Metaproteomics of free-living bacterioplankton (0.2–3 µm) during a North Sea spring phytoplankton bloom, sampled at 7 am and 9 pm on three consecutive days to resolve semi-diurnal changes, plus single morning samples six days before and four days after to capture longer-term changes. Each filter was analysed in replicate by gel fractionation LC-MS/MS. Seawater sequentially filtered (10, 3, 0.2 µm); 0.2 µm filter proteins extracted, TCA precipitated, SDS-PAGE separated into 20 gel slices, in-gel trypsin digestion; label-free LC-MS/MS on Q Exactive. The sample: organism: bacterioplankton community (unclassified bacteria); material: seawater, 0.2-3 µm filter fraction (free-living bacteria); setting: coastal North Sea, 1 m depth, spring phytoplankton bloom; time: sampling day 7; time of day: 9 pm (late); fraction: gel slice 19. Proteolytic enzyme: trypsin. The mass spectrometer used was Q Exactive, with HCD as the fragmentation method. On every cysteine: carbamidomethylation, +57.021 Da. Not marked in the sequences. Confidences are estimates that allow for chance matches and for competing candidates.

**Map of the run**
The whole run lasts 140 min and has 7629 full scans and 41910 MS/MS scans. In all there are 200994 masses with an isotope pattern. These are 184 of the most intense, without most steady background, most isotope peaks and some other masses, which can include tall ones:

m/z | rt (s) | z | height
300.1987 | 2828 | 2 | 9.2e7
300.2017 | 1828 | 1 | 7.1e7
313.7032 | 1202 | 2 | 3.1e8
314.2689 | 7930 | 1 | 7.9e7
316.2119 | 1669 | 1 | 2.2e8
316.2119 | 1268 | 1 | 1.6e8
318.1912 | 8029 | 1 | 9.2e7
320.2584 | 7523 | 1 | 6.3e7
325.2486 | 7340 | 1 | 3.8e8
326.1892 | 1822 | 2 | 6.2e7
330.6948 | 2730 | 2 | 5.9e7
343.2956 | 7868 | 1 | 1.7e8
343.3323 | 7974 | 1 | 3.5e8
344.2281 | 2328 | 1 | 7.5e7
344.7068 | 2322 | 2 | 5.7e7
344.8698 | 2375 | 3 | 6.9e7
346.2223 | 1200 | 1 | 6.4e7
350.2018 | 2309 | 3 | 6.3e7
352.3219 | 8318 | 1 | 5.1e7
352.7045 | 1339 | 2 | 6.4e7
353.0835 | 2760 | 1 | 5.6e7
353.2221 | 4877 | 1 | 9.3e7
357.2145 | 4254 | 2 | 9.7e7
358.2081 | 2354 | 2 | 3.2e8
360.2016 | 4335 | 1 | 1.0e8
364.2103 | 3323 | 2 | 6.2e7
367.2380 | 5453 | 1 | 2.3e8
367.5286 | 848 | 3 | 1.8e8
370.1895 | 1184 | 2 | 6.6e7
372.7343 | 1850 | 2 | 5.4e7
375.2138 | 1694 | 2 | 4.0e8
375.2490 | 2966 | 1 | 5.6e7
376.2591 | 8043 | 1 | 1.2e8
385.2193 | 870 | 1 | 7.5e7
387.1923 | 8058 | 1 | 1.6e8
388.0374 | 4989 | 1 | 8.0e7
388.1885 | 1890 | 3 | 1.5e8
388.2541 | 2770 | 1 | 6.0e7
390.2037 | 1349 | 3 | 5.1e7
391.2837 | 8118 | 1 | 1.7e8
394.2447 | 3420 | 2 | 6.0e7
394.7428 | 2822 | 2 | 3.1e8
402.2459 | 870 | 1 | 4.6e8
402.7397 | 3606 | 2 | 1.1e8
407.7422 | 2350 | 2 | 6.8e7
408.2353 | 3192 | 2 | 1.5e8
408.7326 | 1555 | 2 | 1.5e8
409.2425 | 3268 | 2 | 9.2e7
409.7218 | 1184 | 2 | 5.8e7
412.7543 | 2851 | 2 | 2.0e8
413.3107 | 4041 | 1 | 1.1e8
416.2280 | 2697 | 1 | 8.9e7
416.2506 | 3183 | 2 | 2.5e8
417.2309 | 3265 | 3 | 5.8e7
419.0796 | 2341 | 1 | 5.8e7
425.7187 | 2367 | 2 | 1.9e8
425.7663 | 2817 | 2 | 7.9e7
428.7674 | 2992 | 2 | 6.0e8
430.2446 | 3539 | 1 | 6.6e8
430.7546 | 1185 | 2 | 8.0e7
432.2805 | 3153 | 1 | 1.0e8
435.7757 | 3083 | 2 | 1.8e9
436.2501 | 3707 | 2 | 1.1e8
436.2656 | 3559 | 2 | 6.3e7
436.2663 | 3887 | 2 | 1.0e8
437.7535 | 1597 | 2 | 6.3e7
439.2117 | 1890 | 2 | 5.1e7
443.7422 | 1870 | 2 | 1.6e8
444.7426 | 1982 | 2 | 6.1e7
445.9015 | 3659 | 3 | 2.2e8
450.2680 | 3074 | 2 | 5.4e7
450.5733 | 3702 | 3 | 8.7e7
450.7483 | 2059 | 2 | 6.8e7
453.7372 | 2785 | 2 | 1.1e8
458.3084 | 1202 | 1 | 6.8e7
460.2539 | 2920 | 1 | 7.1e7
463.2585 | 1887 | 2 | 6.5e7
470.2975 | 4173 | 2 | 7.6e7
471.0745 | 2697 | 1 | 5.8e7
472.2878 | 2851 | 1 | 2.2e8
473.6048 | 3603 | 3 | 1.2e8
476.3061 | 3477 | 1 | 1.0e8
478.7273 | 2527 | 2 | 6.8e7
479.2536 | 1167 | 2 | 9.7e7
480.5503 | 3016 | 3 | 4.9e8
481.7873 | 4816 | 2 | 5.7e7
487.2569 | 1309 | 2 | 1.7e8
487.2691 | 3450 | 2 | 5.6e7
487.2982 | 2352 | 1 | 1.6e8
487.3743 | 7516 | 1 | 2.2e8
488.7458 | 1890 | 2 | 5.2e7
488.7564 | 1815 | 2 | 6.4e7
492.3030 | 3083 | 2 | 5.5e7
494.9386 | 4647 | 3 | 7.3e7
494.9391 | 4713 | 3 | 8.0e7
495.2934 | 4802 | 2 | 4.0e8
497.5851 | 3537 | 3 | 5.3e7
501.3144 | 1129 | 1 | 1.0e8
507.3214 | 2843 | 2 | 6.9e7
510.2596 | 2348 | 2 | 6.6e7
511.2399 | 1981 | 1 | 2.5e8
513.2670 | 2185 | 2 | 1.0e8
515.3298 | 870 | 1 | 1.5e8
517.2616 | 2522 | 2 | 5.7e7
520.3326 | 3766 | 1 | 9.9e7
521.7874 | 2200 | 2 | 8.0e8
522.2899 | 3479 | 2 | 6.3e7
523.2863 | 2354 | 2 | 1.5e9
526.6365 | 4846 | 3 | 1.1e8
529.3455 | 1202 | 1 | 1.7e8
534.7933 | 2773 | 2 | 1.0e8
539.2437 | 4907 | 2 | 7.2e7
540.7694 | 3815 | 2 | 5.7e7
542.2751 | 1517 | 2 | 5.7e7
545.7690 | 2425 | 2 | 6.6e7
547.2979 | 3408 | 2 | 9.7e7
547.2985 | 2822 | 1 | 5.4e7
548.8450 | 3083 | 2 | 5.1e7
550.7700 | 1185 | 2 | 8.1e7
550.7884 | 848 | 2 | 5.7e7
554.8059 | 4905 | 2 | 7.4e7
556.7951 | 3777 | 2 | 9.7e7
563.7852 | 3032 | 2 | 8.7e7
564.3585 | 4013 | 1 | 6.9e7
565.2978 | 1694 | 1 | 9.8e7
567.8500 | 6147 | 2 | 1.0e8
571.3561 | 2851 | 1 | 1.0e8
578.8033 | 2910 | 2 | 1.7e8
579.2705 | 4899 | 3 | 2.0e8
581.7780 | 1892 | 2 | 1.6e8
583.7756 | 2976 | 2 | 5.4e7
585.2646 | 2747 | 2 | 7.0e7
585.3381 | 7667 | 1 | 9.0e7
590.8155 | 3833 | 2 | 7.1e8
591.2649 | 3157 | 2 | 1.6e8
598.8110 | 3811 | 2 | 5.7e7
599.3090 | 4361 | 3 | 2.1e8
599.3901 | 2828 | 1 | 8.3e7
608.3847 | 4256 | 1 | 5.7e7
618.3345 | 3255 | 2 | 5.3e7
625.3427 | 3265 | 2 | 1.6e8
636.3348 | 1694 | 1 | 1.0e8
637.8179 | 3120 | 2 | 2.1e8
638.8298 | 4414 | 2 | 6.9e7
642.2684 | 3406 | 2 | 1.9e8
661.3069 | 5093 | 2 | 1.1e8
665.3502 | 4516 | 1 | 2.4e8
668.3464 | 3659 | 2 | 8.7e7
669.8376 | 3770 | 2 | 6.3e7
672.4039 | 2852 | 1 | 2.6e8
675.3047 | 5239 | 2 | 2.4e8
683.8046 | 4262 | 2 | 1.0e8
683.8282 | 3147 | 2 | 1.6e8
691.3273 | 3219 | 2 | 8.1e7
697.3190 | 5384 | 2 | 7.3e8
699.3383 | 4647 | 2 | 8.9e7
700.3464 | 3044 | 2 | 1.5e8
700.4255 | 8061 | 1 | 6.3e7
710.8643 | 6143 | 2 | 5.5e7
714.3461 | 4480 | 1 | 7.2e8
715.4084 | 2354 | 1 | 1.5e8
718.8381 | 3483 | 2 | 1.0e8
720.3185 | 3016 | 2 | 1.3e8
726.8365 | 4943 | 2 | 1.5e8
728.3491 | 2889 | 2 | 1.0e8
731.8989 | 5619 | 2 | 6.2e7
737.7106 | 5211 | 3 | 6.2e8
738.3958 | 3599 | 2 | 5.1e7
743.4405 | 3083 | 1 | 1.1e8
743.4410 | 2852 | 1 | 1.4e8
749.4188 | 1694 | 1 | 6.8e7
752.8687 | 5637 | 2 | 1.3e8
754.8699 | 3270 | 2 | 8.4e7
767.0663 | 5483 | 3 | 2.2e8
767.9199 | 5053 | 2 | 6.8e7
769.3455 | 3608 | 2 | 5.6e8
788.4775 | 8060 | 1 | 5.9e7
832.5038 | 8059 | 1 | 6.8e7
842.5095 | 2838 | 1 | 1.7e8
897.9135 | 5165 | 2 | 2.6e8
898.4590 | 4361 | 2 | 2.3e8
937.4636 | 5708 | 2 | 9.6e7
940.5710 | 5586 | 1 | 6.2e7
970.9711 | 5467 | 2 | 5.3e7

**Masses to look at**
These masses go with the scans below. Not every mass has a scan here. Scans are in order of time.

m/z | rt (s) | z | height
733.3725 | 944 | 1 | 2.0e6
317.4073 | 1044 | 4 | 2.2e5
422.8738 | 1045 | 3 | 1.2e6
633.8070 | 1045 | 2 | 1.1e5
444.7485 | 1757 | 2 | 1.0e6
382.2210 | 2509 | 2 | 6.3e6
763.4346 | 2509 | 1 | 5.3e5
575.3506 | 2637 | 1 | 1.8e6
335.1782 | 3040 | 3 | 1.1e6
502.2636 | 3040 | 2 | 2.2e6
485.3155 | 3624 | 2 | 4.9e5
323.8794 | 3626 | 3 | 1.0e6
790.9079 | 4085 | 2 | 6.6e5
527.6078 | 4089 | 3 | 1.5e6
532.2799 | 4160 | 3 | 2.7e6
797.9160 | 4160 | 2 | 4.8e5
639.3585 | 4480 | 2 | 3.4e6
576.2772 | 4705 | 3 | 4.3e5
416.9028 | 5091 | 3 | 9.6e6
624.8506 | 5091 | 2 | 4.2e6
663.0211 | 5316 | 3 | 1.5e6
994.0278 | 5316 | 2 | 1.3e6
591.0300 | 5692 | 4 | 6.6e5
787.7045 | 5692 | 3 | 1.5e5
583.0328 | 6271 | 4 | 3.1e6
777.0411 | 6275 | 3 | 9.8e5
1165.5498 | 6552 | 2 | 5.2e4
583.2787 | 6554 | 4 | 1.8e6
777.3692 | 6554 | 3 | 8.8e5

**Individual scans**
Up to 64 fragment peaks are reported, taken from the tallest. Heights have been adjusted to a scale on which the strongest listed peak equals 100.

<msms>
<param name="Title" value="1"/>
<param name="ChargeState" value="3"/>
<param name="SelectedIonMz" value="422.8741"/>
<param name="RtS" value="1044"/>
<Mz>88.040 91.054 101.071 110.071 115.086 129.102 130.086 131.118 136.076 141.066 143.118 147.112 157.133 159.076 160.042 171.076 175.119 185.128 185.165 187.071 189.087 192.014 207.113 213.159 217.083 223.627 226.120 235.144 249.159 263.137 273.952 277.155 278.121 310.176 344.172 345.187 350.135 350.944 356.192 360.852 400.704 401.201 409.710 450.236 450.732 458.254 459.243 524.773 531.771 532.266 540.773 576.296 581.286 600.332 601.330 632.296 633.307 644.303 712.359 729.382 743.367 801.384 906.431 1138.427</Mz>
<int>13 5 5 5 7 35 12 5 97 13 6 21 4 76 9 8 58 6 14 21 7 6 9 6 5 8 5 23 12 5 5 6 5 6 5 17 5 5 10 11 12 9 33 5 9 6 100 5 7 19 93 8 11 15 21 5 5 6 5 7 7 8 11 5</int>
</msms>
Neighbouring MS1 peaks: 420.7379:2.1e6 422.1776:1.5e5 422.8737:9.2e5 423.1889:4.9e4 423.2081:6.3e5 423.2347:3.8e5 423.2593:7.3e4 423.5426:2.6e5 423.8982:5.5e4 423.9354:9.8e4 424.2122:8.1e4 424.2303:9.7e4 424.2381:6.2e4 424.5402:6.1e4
Peptide matches:
  DAYVEKDRDR (firm, 99%)
Annotation: 175.119: y_1; 223.627: y_3++; 345.187: y_5++; 409.710: y_6++; 459.243: y_7++; 540.773: y_8++; 360.852: y_8+++; 576.296: y_9++; 187.071: b_2; 350.135: b_3; 801.384: y_6-NH3; 400.704: y_6-H2O++; 401.201: y_6-NH3++; 450.236: y_7-H2O++; 450.732: y_7-NH3++; 531.771: y_8-H2O++; 532.266: y_8-NH3++; 88.040: a_1; 159.076: a_2; 235.144: int YV-CO; 263.137: int YV; 136.076: Imm-Y

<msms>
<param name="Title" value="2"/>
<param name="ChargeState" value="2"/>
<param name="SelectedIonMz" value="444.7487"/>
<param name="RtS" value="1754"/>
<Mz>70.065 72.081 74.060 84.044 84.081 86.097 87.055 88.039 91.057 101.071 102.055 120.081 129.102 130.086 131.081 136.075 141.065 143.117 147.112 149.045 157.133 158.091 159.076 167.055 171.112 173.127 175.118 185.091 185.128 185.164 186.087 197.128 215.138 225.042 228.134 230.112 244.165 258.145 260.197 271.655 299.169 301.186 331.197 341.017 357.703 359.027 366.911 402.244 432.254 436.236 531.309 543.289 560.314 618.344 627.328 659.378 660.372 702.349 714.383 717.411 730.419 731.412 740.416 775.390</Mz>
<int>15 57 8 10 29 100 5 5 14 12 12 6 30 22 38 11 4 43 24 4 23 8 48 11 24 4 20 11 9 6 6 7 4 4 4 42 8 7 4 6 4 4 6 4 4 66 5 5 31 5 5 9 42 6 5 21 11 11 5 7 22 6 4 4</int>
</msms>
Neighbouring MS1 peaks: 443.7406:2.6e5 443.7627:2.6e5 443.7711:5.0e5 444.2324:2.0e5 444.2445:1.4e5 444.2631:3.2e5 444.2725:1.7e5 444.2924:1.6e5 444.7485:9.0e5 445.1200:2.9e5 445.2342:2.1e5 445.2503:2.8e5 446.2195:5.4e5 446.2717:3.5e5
Peptide matches:
  SAAVQGLSR (good, 85%)
Annotation: 175.118: y_1; 432.254: y_4; 560.314: y_5; 659.378: y_6; 730.419: y_7; 159.076: b_2; 230.112: b_3; 158.091: y_1-NH3; 543.289: y_5-NH3; 271.655: y_5-H2O++; 141.065: b_2-H2O; 131.081: a_2; 436.236: p-NH3++; 143.117: int AV-CO; 171.112: int AV; 186.087: int QG; 228.134: int VQ; 258.145: int GLS; 299.169: int AVQ; 72.081: Imm-V; 84.044: Imm-Q-NH3; 86.097: Imm-L/I; 101.071: Imm-Q

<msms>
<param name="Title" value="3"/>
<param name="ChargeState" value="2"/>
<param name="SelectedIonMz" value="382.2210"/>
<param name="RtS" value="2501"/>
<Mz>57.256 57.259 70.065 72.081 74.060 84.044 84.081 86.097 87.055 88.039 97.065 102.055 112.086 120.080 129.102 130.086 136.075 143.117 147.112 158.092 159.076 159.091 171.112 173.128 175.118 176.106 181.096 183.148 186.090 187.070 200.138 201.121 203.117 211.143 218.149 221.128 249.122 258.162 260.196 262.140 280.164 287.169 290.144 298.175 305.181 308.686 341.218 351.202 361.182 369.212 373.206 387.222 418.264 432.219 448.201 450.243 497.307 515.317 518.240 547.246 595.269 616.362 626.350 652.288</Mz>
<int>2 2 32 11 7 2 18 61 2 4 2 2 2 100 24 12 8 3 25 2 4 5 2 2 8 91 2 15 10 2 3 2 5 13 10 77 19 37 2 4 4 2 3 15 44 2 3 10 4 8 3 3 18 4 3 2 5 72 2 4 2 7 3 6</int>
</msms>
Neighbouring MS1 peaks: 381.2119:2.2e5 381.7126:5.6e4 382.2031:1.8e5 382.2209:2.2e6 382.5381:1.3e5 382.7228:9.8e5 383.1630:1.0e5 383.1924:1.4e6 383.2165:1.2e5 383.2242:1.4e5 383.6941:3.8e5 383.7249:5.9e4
Peptide matches:
  FTPLSAK (firm, 98%)
Annotation: 147.112: y_1; 218.149: y_2; 305.181: y_3; 418.264: y_4; 515.317: y_5; 258.162: y_5++; 616.362: y_6; 308.686: y_6++; 249.122: b_2; 129.102: y_1-H2O; 130.086: y_1-NH3; 200.138: y_2-H2O; 201.121: y_2-NH3; 287.169: y_3-H2O; 497.307: y_5-H2O; 221.128: a_2; 159.076: int SA; 183.148: int PL-CO; 211.143: int PL; 280.164: int PLS-H2O; 298.175: int PLS; 369.212: int PLSA; 70.065: Imm-P; 74.060: Imm-T; 84.081: Imm-K-NH3; 86.097: Imm-L/I; 120.080: Imm-F

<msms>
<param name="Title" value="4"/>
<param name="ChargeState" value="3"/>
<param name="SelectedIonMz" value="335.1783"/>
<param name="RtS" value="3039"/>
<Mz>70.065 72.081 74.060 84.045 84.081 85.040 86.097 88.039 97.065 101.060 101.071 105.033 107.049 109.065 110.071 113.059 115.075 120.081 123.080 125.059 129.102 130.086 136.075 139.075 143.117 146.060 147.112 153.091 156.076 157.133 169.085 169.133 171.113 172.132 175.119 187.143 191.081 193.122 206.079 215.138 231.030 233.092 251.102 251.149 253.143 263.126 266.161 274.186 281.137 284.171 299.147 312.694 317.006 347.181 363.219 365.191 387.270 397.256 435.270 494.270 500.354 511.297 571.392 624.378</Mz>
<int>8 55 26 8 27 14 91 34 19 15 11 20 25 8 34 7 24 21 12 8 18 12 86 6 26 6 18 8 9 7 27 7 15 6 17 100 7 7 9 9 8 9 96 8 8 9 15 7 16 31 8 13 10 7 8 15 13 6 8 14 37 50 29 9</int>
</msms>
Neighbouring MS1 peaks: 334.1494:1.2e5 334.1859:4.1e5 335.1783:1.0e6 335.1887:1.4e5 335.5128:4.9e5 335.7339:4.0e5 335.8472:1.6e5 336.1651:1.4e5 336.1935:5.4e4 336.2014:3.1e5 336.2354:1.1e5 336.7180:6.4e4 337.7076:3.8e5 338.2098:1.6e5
Peptide matches:
  DYTINIHK (firm, 99%)
Annotation: 147.112: y_1; 74.060: y_1++; 284.171: y_2; 397.256: y_3; 511.297: y_4; 624.378: y_5; 312.694: y_5++; 363.219: y_6++; 129.102: y_1-H2O; 130.086: y_1-NH3; 266.161: y_2-H2O; 494.270: y_4-NH3; 88.039: a_1; 251.102: a_2; 187.143: int TI-CO; 215.138: int TI; 251.149: int IH; 365.191: int NIH; 84.081: Imm-K-NH3; 86.097: Imm-L/I; 110.071: Imm-H; 136.075: Imm-Y

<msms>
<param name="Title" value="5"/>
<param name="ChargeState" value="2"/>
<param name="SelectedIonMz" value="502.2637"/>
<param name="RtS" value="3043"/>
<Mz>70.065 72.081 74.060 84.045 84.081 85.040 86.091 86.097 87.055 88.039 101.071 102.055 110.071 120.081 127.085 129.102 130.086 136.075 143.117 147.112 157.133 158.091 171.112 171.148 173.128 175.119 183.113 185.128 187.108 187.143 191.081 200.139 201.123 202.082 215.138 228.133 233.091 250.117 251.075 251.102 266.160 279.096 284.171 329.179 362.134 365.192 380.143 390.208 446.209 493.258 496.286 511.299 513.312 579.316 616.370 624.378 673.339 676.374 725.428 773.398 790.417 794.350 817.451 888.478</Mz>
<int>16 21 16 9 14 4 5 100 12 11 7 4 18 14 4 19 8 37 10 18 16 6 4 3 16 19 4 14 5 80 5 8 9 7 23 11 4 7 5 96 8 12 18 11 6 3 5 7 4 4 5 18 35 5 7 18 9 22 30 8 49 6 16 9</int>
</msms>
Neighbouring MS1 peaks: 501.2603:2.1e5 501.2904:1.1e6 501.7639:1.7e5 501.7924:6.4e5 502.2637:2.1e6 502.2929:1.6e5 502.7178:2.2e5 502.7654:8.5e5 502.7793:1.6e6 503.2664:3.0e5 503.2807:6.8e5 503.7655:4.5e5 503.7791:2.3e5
The same neutral mass as scan 4, in a different charge state and at about the same time. The peaks in common include that scan's y_1, y_2, y_4 and y_5.
Peptide matches:
  DYTINIHK (firm, 99%)
Annotation: 147.112: y_1; 284.171: y_2; 511.299: y_4; 624.378: y_5; 725.428: y_6; 279.096: b_2; 380.143: b_3; 129.102: y_1-H2O; 130.086: y_1-NH3; 266.160: y_2-H2O; 362.134: b_3-H2O; 88.039: a_1; 251.102: a_2; 493.258: p-H2O++; 187.143: int TI-CO; 200.139: int IN-CO; 215.138: int TI; 228.133: int IN; 329.179: int TIN; 365.192: int NIH; 74.060: Imm-T; 84.081: Imm-K-NH3; 86.097: Imm-L/I; 87.055: Imm-N; 110.071: Imm-H; 136.075: Imm-Y

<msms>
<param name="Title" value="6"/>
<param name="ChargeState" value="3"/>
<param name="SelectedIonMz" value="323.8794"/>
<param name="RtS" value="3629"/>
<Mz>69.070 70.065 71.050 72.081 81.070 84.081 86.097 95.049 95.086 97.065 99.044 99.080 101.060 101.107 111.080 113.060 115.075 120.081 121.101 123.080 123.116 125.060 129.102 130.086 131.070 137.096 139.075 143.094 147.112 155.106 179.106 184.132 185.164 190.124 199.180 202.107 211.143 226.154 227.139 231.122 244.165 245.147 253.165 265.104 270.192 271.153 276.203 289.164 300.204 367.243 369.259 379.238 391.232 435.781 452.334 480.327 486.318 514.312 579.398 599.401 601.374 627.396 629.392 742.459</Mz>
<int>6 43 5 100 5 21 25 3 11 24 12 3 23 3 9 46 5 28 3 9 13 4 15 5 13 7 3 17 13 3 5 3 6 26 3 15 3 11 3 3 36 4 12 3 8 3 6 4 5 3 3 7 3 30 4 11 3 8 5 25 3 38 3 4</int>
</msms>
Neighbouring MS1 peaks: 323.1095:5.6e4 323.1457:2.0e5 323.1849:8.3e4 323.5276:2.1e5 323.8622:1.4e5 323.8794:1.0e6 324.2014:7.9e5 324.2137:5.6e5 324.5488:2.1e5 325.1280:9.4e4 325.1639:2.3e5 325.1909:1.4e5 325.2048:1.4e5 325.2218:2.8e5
Peptide matches:
  VLRPLFPK (firm, 99%)
Annotation: 147.112: y_1; 244.165: y_2; 391.232: y_3; 601.374: y_5; 379.238: y_6++; 435.781: y_7++; 369.259: b_3; 579.398: b_5; 129.102: y_1-H2O; 130.086: y_1-NH3; 226.154: y_2-H2O; 227.139: y_2-NH3; 185.164: a_2; 367.243: int LRP; 480.327: int LRPL; 514.312: int RPLF; 70.065: Imm-P; 72.081: Imm-V; 84.081: Imm-K-NH3; 86.097: Imm-L/I; 101.107: Imm-K; 120.081: Imm-F

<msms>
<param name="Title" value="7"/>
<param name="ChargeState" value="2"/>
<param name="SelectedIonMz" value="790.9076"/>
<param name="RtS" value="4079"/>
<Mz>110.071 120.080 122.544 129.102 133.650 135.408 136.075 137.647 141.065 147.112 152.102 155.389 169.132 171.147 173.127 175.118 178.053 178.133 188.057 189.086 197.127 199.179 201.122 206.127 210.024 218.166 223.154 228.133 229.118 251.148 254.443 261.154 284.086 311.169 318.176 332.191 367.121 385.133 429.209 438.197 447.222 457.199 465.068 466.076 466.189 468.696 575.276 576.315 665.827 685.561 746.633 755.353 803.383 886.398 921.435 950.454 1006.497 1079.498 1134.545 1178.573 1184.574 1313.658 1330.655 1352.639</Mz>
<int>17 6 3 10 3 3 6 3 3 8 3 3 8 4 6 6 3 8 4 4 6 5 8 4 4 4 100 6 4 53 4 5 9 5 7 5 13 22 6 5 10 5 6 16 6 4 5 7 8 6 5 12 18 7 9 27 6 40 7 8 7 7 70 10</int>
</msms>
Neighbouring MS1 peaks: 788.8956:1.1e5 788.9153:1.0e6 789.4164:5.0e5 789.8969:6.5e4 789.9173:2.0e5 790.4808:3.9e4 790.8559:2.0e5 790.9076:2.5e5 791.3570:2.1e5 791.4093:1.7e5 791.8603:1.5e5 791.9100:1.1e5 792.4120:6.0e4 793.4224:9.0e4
Peptide matches:
  HIPVNVTEDMIGQK (good, 90%)
Annotation: 147.112: y_1; 332.191: y_3; 576.315: y_5; 921.435: y_8; 1134.545: y_10; 1330.655: y_12; 665.827: y_12++; 251.148: b_2; 129.102: y_1-H2O; 1313.658: y_12-NH3; 223.154: a_2; 169.132: int PV-CO; 173.127: int VT-CO; 197.127: int PV; 201.122: int VT; 311.169: int PVN; 110.071: Imm-H

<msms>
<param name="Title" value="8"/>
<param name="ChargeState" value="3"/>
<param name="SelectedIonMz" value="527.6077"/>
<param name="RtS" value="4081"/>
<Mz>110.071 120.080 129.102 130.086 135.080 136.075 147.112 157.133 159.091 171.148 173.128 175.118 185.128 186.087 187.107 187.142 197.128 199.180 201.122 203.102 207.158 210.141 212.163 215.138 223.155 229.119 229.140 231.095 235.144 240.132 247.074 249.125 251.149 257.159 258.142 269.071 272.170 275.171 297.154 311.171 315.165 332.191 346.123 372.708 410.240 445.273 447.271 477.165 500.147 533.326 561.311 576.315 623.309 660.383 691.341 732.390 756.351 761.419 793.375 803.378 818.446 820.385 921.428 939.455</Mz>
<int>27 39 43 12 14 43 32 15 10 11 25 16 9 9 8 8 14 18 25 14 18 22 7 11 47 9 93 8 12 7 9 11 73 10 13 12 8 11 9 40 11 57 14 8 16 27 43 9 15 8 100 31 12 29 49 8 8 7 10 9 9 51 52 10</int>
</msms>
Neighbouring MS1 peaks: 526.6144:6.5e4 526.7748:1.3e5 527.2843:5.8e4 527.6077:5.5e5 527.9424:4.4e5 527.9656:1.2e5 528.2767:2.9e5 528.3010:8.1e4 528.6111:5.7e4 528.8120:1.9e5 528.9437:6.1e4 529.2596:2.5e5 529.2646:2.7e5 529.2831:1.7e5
Same neutral mass as scan 7, at another charge and at about the same time. Recurring here: scan 7's b_2, y_1, y_3, y_5 and y_8.
Peptide matches:
  HIPVNVTEDMIGQK (firm, 99%)
Annotation: 147.112: y_1; 275.171: y_2; 332.191: y_3; 445.273: y_4; 576.315: y_5; 691.341: y_6; 820.385: y_7; 921.428: y_8; 251.149: b_2; 447.271: b_4; 561.311: b_5; 660.383: b_6; 761.419: b_7; 129.102: y_1-H2O; 130.086: y_1-NH3; 257.159: y_2-H2O; 258.142: y_2-NH3; 315.165: y_3-NH3; 372.708: b_7-NH3++; 223.155: a_2; 173.128: int VT-CO; 186.087: int GQ; 197.128: int PV; 201.122: int VT; 203.102: int TE-CO; 231.095: int TE; 247.074: int DM; 311.171: int PVN; 346.123: int TED; 410.240: int PVNV; 477.165: int TEDM; 110.071: Imm-H

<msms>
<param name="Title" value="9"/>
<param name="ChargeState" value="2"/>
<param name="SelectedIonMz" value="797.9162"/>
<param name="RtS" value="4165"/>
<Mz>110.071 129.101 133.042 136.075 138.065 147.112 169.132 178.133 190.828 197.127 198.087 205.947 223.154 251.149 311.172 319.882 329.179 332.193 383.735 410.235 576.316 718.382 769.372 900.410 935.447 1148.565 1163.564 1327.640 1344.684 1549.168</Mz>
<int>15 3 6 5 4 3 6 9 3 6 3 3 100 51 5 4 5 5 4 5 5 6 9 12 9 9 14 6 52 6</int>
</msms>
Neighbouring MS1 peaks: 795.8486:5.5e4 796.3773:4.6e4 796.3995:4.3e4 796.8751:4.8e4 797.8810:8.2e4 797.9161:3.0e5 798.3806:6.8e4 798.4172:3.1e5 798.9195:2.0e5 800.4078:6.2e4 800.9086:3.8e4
Peptide matches:
  HIPVNVTED(+14.02)MIGQK (speculative, 15%)
  HIPVNVTE(+14.02)DMIGQK (speculative, 15%)
  HIPVNITEDMIGQK (speculative, 5%)
Annotation, assuming the first: 147.112: y_1; 332.193: y_3; 576.316: y_5; 935.447: y_8; 1148.565: y_10; 1344.684: y_12; 251.149: b_2; 129.101: y_1-H2O; 1327.640: y_12-NH3; 223.154: a_2; 169.132: int PV-CO; 197.127: int PV; 311.172: int PVN; 110.071: Imm-H

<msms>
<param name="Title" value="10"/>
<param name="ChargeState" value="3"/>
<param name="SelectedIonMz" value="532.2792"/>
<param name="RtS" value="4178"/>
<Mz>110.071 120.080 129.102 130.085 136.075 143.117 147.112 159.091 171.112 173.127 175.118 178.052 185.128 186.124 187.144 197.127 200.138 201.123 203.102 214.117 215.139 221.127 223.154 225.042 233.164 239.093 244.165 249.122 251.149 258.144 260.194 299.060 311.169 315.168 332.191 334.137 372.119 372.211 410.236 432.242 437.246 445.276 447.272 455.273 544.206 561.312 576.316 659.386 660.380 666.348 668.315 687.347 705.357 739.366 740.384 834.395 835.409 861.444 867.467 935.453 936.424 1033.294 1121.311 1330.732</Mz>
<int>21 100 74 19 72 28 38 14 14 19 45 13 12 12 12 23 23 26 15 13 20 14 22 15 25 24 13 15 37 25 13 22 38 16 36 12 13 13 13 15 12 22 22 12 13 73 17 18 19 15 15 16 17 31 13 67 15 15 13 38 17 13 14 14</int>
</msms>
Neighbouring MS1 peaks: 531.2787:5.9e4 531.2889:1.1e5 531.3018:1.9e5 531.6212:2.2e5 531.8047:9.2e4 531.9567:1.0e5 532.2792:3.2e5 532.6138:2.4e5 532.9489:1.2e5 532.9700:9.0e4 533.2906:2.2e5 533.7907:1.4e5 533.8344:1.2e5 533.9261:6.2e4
Peptide matches: none found

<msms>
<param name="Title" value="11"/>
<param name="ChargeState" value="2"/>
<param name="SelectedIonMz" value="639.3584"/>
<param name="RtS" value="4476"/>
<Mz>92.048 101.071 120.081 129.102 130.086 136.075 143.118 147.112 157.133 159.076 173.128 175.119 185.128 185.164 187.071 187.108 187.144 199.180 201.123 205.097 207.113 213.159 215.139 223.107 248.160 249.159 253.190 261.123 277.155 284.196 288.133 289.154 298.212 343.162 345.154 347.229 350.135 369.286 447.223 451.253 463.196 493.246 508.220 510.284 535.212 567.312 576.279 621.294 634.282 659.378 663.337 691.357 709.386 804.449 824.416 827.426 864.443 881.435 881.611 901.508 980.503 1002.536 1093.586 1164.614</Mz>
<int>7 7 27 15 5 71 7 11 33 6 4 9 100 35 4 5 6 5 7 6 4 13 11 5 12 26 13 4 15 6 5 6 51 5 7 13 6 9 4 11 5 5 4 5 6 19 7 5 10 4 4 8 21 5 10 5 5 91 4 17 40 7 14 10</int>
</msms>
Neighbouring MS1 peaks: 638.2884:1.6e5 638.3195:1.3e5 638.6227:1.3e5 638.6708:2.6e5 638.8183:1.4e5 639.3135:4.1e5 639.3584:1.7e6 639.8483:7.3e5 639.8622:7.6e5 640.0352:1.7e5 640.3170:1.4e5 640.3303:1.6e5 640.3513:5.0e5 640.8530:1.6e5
Peptide matches:
  IALVGDAAGYVTK (firm, 99%)
Annotation: 147.112: y_1; 248.160: y_2; 347.229: y_3; 567.312: y_5; 709.386: y_7; 824.416: y_8; 881.435: y_9; 980.503: y_10; 1093.586: y_11; 1164.614: y_12; 185.128: b_2; 298.212: b_3; 129.102: y_1-H2O; 130.086: y_1-NH3; 157.133: a_2; 159.076: int DA-CO; 173.128: int VT-CO; 185.164: int LV-CO; 187.071: int DA; 201.123: int VT; 213.159: int LV; 284.196: int ALV; 343.162: int VGDA; 136.075: Imm-Y

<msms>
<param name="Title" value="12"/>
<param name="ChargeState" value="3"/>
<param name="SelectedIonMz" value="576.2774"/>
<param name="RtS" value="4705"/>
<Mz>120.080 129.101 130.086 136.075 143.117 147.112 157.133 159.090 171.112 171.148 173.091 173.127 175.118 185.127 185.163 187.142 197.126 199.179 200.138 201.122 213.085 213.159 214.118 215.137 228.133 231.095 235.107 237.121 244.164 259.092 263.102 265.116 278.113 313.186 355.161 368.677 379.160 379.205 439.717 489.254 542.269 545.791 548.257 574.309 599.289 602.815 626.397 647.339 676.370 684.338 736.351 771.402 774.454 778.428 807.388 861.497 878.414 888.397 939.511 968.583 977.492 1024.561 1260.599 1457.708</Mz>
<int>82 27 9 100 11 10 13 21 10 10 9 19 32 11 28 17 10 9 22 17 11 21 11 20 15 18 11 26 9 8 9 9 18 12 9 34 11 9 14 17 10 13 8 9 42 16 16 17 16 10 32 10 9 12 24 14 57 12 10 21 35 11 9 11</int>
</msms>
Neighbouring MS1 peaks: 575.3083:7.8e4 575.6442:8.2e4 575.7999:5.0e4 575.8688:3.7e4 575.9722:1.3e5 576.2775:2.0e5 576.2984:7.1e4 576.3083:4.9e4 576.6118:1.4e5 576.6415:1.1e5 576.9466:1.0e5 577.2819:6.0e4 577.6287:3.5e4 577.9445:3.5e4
Peptide matches:
  EETYNIVAAHGYFGR (firm, 99%)
Annotation: 175.118: y_1; 379.205: y_3; 542.269: y_4; 599.289: y_5; 736.351: y_6; 368.677: y_6++; 807.388: y_7; 878.414: y_8; 439.717: y_8++; 977.492: y_9; 489.254: y_9++; 545.791: y_10++; 602.815: y_11++; 684.338: y_12++; 259.092: b_2; 231.095: a_2; 143.117: int VA-CO; 171.112: int VA; 185.163: int IV-CO; 200.138: int NI-CO; 213.159: int IV; 228.133: int NI; 237.121: int TY-CO; 265.116: int TY; 278.113: int YN; 379.160: int TYN; 120.080: Imm-F; 136.075: Imm-Y

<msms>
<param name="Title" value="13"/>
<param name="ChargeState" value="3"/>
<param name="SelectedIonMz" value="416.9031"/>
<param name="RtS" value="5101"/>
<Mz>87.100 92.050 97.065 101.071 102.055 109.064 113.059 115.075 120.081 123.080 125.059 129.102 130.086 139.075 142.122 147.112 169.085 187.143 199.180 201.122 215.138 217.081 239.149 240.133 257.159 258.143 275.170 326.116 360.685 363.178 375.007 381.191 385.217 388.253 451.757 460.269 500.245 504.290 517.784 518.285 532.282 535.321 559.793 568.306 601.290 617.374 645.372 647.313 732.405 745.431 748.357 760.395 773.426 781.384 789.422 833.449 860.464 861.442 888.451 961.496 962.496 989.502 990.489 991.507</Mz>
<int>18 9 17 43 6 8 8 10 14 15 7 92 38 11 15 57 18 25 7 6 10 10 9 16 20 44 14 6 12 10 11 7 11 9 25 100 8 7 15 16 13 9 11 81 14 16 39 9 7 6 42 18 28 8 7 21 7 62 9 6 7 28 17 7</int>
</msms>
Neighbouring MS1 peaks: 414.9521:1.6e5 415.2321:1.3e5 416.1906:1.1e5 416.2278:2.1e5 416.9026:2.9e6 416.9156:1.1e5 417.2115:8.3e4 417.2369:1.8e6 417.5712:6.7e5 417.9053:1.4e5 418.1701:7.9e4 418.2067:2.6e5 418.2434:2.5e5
Peptide matches:
  ITDIRDFLQK (firm, 99%)
Annotation: 147.112: y_1; 275.170: y_2; 388.253: y_3; 535.321: y_4; 460.269: y_7++; 517.784: y_8++; 568.306: y_9++; 215.138: b_2; 861.442: b_7; 129.102: y_1-H2O; 130.086: y_1-NH3; 257.159: y_2-H2O; 258.143: y_2-NH3; 789.422: y_6-NH3; 451.757: y_7-NH3++; 559.793: y_9-NH3++; 187.143: a_2; 833.449: a_7; 217.081: int TD; 385.217: int DIR; 500.245: int DIRD; 532.282: int IRDF; 101.071: Imm-Q; 120.081: Imm-F; 518.285: y_8++ 13C

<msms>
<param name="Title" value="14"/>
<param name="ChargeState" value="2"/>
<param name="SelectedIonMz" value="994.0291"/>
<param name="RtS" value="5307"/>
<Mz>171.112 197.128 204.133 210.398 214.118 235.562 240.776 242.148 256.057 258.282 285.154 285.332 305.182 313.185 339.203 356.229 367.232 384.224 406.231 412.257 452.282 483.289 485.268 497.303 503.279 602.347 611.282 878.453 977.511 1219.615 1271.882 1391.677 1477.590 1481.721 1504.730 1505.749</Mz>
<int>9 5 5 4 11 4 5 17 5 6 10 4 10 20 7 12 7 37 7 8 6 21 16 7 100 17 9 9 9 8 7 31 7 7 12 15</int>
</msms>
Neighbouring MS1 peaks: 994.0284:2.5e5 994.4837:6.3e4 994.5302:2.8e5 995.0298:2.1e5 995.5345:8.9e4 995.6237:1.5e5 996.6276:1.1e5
Peptide matches:
  AVAAAVLGDGNAVEFVPTTGK (firm, 99%)
Annotation: 204.133: y_2; 305.182: y_3; 406.231: y_4; 503.279: y_5; 602.347: y_6; 878.453: y_8; 977.511: y_9; 1219.615: y_12; 1391.677: y_14; 171.112: b_2; 242.148: b_3; 313.185: b_4; 384.224: b_5; 483.289: b_6; 485.268: y_5-H2O; 356.229: a_5; 197.128: int VP; 214.118: int AAA; 285.154: int NAV

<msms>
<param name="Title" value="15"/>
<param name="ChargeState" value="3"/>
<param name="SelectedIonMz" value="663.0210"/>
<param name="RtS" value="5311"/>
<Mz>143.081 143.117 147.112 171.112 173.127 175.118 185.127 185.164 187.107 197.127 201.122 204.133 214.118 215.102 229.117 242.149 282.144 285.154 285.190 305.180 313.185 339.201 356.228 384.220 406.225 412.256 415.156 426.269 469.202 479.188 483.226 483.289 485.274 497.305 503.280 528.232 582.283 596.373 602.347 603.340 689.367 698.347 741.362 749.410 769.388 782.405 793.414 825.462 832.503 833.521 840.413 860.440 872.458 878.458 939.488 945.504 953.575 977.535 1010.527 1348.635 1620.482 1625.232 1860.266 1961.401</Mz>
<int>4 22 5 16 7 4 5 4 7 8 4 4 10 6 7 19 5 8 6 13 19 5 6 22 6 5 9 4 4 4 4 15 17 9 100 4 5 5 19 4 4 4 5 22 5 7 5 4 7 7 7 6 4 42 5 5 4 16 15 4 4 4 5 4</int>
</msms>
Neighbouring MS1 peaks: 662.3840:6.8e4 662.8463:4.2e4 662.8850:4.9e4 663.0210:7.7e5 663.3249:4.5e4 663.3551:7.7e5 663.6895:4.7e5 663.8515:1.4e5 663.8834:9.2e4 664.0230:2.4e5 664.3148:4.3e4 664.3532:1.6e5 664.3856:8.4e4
The same neutral mass as scan 14, in a different charge state and at about the same time. Shared peaks include that scan's b_5, b_6, y_2, y_3, y_4, y_5, y_6 and y_8.
Peptide matches:
  AVAAAVLGDGNAVEFVPTTGK (firm, 99%)
Annotation: 147.112: y_1; 204.133: y_2; 305.180: y_3; 406.225: y_4; 503.280: y_5; 602.347: y_6; 749.410: y_7; 878.458: y_8; 977.535: y_9; 171.112: b_2; 242.149: b_3; 313.185: b_4; 384.220: b_5; 483.289: b_6; 596.373: b_7; 939.488: b_11; 1010.527: b_12; 187.107: y_2-NH3; 485.274: y_5-H2O; 860.440: y_8-H2O; 793.414: y_16-H2O++; 143.117: a_2; 285.190: a_4; 356.228: a_5; 143.081: int AA; 197.127: int VP; 201.122: int VE-CO; 214.118: int AAA; 229.117: int VE; 285.154: int NAV

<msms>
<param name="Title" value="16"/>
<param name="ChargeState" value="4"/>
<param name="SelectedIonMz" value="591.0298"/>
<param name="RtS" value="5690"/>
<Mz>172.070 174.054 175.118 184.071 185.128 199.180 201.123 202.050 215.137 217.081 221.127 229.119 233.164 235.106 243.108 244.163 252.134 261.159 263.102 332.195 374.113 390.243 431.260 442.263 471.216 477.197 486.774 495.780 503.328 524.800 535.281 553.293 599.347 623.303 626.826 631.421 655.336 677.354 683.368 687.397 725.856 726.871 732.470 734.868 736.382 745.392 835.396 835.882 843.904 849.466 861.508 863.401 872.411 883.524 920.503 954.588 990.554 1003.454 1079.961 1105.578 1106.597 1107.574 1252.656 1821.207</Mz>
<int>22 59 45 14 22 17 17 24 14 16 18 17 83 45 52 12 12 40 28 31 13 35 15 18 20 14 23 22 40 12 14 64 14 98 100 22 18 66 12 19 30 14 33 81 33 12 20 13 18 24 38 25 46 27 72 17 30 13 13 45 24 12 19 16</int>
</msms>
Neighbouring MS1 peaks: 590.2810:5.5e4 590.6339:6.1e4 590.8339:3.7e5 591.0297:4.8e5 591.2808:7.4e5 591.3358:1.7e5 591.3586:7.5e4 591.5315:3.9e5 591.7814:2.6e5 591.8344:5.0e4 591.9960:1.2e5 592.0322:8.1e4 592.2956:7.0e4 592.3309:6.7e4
Peptide matches:
  NGALDFGW(+31.99)DTFDEETKLSKR (good, 90%)
Annotation: 175.118: y_1; 390.243: y_3; 503.328: y_4; 631.421: y_5; 732.470: y_6; 861.508: y_7; 431.260: y_7++; 990.554: y_8; 495.780: y_8++; 1105.578: y_9; 553.293: y_9++; 1252.656: y_10; 626.826: y_10++; 677.354: y_11++; 734.868: y_12++; 843.904: y_13++; 872.411: y_14++; 1003.454: y_16++; 172.070: b_2; 243.108: b_3; 471.216: b_5; 486.774: y_8-H2O++; 725.856: y_12-H2O++; 863.401: y_14-H2O++; 185.128: int AL; 201.123: int LS; 217.081: int DT; 229.119: int LD; 235.106: int DF-CO; 263.102: int DF

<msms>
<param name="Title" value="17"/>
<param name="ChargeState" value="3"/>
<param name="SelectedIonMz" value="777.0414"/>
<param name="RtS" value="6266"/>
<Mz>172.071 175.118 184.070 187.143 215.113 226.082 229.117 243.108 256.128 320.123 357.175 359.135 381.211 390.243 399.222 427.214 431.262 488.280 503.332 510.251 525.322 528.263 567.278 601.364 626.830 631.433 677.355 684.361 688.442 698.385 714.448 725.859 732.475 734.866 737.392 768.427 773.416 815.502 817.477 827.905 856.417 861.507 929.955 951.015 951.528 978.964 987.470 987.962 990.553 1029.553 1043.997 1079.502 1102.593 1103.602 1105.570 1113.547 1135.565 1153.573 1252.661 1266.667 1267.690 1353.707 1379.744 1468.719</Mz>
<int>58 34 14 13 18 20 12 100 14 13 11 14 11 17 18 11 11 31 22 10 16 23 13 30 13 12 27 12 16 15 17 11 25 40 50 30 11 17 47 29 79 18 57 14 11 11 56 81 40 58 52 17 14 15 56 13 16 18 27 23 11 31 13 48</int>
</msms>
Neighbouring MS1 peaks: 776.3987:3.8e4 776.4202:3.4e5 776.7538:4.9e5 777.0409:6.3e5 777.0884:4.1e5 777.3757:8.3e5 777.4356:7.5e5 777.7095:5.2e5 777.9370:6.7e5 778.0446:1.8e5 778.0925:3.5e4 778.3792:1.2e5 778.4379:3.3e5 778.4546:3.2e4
Compared with scan 16, this peptide measures about 31.99 Da lighter. The peaks in common include that scan's y_7, y_7++, y_8, y_9, y_10, y_10++, y_11++ and y_12++. Shifted by that mass, divided by the ion's charge: that scan's y_13++ to 827.905, y_14++ to 856.417, y_16++ to 987.470.
Peptide matches:
  NGALDFGWDTFDEETKLSKR (firm, 99%)
Annotation: 175.118: y_1; 390.243: y_3; 503.332: y_4; 631.433: y_5; 732.475: y_6; 861.507: y_7; 431.262: y_7++; 990.553: y_8; 1105.570: y_9; 1252.661: y_10; 626.830: y_10++; 1353.707: y_11; 677.355: y_11++; 1468.719: y_12; 734.866: y_12++; 827.905: y_13++; 856.417: y_14++; 929.955: y_15++; 987.470: y_16++; 1043.997: y_17++; 172.071: b_2; 243.108: b_3; 714.448: y_6-H2O; 725.859: y_12-H2O++; 978.964: y_16-NH3++; 226.082: b_3-NH3; 215.113: a_3; 229.117: int LD; 320.123: int DFG; 357.175: int GALD; 359.135: int GWD

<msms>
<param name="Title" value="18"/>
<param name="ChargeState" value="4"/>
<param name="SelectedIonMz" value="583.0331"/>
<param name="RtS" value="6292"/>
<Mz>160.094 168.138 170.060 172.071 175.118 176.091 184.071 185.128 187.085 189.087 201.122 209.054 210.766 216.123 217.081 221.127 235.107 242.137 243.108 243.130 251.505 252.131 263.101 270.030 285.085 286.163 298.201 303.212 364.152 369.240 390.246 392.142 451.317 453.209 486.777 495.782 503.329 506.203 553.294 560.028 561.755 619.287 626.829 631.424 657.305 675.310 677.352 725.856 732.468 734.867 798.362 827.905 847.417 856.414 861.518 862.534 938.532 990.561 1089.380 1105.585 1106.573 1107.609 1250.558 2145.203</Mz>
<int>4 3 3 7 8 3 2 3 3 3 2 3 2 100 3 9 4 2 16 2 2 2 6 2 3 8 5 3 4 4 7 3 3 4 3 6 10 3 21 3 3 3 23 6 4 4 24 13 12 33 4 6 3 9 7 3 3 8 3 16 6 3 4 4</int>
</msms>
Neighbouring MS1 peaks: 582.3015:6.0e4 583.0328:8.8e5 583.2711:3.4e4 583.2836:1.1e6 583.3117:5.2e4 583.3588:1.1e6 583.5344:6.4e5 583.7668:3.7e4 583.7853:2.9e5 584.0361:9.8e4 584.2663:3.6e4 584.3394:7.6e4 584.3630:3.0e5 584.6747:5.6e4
The same neutral mass as scan 17, in a different charge state and at about the same time. Shared peaks include scan 17's y_7, y_8, y_9, y_10++, y_11++, y_12++, y_13++ and y_14++.
Peptide matches:
  NGALDFGWDTFDEETKLSKR (firm, 99%)
Annotation: 175.118: y_1; 303.212: y_2; 390.246: y_3; 503.329: y_4; 631.424: y_5; 732.468: y_6; 861.518: y_7; 990.561: y_8; 495.782: y_8++; 1105.585: y_9; 553.294: y_9++; 626.829: y_10++; 677.352: y_11++; 734.867: y_12++; 827.905: y_13++; 856.414: y_14++; 172.071: b_2; 243.108: b_3; 675.310: b_7; 486.777: y_8-H2O++; 725.856: y_12-H2O++; 847.417: y_14-H2O++; 453.209: b_5-H2O; 657.305: b_7-H2O; 185.128: int AL; 189.087: int DT-CO; 201.122: int LS; 217.081: int DT; 235.107: int DF-CO; 263.101: int DF; 364.152: int DTF; 392.142: int FDE; 506.203: int DFGW

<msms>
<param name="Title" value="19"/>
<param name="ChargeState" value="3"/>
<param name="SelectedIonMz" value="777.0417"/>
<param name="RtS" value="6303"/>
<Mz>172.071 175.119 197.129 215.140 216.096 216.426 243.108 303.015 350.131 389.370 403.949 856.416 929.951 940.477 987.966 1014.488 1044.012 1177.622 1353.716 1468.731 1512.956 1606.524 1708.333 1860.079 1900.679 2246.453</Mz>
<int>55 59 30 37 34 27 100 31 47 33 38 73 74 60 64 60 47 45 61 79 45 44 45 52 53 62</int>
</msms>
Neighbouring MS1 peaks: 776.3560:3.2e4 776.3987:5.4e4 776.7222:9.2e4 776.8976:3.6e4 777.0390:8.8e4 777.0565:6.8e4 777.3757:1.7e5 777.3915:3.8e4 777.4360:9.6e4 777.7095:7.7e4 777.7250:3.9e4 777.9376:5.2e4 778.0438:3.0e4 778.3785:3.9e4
Same neutral mass as scan 18, at another charge and at about the same time. Recurring here: scan 18's b_2, b_3, y_1 and y_14++.
Peptide matches:
  NGALDFGWDTFDEETKLSKR (good, 90%)
Annotation: 175.119: y_1; 1353.716: y_11; 1468.731: y_12; 856.416: y_14++; 929.951: y_15++; 1044.012: y_17++; 172.071: b_2; 243.108: b_3

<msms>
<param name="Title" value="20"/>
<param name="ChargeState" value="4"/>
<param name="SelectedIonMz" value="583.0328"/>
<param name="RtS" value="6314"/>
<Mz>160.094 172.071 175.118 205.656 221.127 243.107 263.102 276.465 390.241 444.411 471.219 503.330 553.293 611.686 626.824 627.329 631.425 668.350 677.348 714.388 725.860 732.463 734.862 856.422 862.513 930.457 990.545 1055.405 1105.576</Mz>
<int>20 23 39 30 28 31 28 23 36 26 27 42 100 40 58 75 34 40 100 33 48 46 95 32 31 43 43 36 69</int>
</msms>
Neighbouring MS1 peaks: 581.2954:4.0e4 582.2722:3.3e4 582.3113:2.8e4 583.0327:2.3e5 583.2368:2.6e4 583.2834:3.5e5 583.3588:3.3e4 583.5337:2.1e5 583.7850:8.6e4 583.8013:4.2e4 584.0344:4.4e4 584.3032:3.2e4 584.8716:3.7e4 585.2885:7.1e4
The same neutral mass as scan 17, in a different charge state. The peaks in common include that scan's y_5, y_6, y_8, y_9, y_10++, y_11++, y_12++ and y_14++.
Peptide matches:
  NGALDFGWDTFDEETKLSKR (firm, 99%)
Annotation: 175.118: y_1; 390.241: y_3; 503.330: y_4; 631.425: y_5; 732.463: y_6; 990.545: y_8; 1105.576: y_9; 553.293: y_9++; 626.824: y_10++; 677.348: y_11++; 734.862: y_12++; 856.422: y_14++; 172.071: b_2; 243.107: b_3; 471.219: b_5; 668.350: y_11-H2O++; 725.860: y_12-H2O++; 263.102: int DF; 627.329: y_10++ 13C

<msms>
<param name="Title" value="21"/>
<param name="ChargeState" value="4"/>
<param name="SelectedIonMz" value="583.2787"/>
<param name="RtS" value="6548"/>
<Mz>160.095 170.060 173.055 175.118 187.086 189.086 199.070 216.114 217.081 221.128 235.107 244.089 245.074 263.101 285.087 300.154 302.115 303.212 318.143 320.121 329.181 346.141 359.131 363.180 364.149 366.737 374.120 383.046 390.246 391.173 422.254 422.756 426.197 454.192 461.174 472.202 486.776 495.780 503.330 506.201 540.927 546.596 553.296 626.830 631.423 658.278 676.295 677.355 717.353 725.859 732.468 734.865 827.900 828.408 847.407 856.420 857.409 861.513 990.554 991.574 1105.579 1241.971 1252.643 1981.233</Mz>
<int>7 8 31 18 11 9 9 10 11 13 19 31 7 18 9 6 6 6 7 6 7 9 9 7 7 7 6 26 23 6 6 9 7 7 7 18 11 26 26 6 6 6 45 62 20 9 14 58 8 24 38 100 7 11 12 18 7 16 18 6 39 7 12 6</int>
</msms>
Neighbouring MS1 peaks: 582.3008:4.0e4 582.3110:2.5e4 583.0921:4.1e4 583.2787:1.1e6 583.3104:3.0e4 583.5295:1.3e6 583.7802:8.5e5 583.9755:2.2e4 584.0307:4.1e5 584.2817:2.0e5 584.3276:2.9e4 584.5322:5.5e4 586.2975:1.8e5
Compared with scan 18, the neutral mass is about 0.98 Da heavier. Shared peaks include that scan's y_8++, y_9, y_9++, y_10++, y_11++, y_12++, y_13++ and y_14++. Shifted by that mass: that scan's b_2 to 173.055, b_3 to 244.089, b_7 to 676.295.
Peptide matches:
  N(+0.98)GALDFGWDTFDEETKLSKR (firm, 98%)
Annotation: 175.118: y_1; 303.212: y_2; 390.246: y_3; 503.330: y_4; 631.423: y_5; 732.468: y_6; 366.737: y_6++; 861.513: y_7; 990.554: y_8; 495.780: y_8++; 1105.579: y_9; 553.296: y_9++; 1252.643: y_10; 626.830: y_10++; 677.355: y_11++; 734.865: y_12++; 827.900: y_13++; 856.420: y_14++; 173.055: b_2; 244.089: b_3; 472.202: b_5; 676.295: b_7; 422.254: y_7-H2O++; 486.776: y_8-H2O++; 725.859: y_12-H2O++; 847.407: y_14-H2O++; 454.192: b_5-H2O; 658.278: b_7-H2O; 189.086: int DT-CO; 199.070: int DT-H2O; 217.081: int DT; 235.107: int DF-CO; 245.074: int DE; 263.101: int DF; 300.154: int ALD; 302.115: int WD; 320.121: int DFG; 346.141: int DTF-H2O; 359.131: int GWD; 364.149: int DTF; 374.120: int DEE; 391.173: int FGW; 506.201: int DFGW; 828.408: y_13++ 13C

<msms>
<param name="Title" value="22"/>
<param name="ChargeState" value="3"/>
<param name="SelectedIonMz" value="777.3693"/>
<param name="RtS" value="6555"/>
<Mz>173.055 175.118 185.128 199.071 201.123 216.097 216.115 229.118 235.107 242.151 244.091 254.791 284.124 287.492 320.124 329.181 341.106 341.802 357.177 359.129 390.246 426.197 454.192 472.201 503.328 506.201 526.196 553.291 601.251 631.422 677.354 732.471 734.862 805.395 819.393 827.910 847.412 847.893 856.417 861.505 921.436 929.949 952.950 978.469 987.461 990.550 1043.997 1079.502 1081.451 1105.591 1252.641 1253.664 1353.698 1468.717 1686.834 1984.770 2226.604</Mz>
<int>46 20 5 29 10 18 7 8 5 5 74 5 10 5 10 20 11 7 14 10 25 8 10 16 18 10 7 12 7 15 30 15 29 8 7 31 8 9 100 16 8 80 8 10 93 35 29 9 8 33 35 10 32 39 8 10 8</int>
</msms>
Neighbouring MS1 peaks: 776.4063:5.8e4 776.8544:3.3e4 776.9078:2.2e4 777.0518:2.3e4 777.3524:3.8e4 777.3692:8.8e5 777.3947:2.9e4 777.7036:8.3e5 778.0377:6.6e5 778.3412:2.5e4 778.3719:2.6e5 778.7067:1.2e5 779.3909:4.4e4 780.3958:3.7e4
Same neutral mass as scan 21, at another charge and at about the same time. Recurring here: scan 21's y_8, y_9, y_9++, y_10, y_11++, y_12++, y_13++ and y_14++.
Peptide matches:
  N(+0.98)GALDFGWDTFDEETKLSKR (firm, 98%)
Annotation: 175.118: y_1; 390.246: y_3; 503.328: y_4; 631.422: y_5; 732.471: y_6; 861.505: y_7; 990.550: y_8; 1105.591: y_9; 553.291: y_9++; 1252.641: y_10; 1353.698: y_11; 677.354: y_11++; 1468.717: y_12; 734.862: y_12++; 827.910: y_13++; 856.417: y_14++; 929.949: y_15++; 987.461: y_16++; 1043.997: y_17++; 173.055: b_2; 244.091: b_3; 357.177: b_4; 472.201: b_5; 819.393: y_13-NH3++; 847.412: y_14-H2O++; 847.893: y_14-NH3++; 921.436: y_15-NH3++; 978.469: y_16-H2O++; 454.192: b_5-H2O; 601.251: b_6-H2O; 216.097: a_3; 329.181: a_4; 185.128: int AL; 201.123: int LS; 229.118: int LD; 242.151: int GAL; 320.124: int DFG; 506.201: int DFGW

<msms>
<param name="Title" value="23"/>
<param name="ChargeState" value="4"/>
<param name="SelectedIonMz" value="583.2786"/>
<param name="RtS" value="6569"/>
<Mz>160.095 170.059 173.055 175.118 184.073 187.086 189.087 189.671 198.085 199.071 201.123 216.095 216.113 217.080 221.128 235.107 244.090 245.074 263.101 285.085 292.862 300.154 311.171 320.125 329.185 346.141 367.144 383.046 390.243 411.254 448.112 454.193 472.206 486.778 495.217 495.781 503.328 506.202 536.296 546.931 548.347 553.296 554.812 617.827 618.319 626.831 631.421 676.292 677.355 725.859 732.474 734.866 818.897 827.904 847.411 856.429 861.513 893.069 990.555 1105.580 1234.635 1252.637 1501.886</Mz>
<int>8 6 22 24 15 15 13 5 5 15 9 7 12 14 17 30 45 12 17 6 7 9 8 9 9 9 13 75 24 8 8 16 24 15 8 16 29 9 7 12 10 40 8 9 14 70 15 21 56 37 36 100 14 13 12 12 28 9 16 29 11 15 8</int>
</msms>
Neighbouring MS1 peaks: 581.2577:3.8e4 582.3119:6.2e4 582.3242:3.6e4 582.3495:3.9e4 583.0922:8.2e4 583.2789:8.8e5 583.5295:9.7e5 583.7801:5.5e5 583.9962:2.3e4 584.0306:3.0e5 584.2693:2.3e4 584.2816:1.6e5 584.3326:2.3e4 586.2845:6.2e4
The same precursor as scan 21 and at about the same time. The peaks in common include that scan's y_9, y_9++, y_10, y_10++, y_11++, y_12++, y_13++ and y_14++.
Peptide matches:
  N(+0.98)GALDFGWDTFDEETKLSKR (firm, 98%)
Annotation: 175.118: y_1; 390.243: y_3; 503.328: y_4; 631.421: y_5; 732.474: y_6; 861.513: y_7; 990.555: y_8; 495.781: y_8++; 1105.580: y_9; 553.296: y_9++; 1252.637: y_10; 626.831: y_10++; 677.355: y_11++; 734.866: y_12++; 827.904: y_13++; 856.429: y_14++; 173.055: b_2; 244.090: b_3; 472.206: b_5; 676.292: b_7; 486.778: y_8-H2O++; 1234.635: y_10-H2O; 617.827: y_10-H2O++; 618.319: y_10-NH3++; 725.859: y_12-H2O++; 818.897: y_13-H2O++; 847.411: y_14-H2O++; 454.193: b_5-H2O; 216.095: a_3; 189.087: int DT-CO; 199.071: int DT-H2O; 201.123: int LS; 217.080: int DT; 235.107: int DF-CO; 245.074: int DE; 263.101: int DF; 300.154: int ALD; 320.125: int DFG; 506.202: int DFGW

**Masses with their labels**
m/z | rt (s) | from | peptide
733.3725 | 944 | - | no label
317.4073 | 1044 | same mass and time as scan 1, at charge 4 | DAYVEKDRDR
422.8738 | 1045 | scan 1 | DAYVEKDRDR
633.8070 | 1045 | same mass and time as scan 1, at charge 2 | DAYVEKDRDR
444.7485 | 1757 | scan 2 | SAAVQGLSR
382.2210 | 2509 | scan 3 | FTPLSAK
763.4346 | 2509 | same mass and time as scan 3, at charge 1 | FTPLSAK
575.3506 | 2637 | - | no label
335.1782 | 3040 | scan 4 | DYTINIHK
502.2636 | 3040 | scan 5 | DYTINIHK
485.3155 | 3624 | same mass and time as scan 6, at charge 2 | VLRPLFPK
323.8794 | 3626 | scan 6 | VLRPLFPK
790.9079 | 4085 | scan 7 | HIPVNVTEDMIGQK
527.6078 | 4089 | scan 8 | HIPVNVTEDMIGQK
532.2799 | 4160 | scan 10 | no label
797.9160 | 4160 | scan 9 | HIPVNVTED(+14.02)MIGQK (only a guess)
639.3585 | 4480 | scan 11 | IALVGDAAGYVTK
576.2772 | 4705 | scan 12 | EETYNIVAAHGYFGR
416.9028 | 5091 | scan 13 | ITDIRDFLQK
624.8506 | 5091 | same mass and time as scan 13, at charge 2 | ITDIRDFLQK
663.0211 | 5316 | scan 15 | AVAAAVLGDGNAVEFVPTTGK
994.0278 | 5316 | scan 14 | AVAAAVLGDGNAVEFVPTTGK
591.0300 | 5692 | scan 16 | NGALDFGW(+31.99)DTFDEETKLSKR
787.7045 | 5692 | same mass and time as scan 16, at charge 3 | NGALDFGW(+31.99)DTFDEETKLSKR
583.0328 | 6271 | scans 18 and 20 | NGALDFGWDTFDEETKLSKR
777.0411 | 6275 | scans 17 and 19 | NGALDFGWDTFDEETKLSKR
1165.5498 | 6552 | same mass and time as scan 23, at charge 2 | N(+0.98)GALDFGWDTFDEETKLSKR
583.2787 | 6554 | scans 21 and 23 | N(+0.98)GALDFGWDTFDEETKLSKR
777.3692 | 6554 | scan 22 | N(+0.98)GALDFGWDTFDEETKLSKR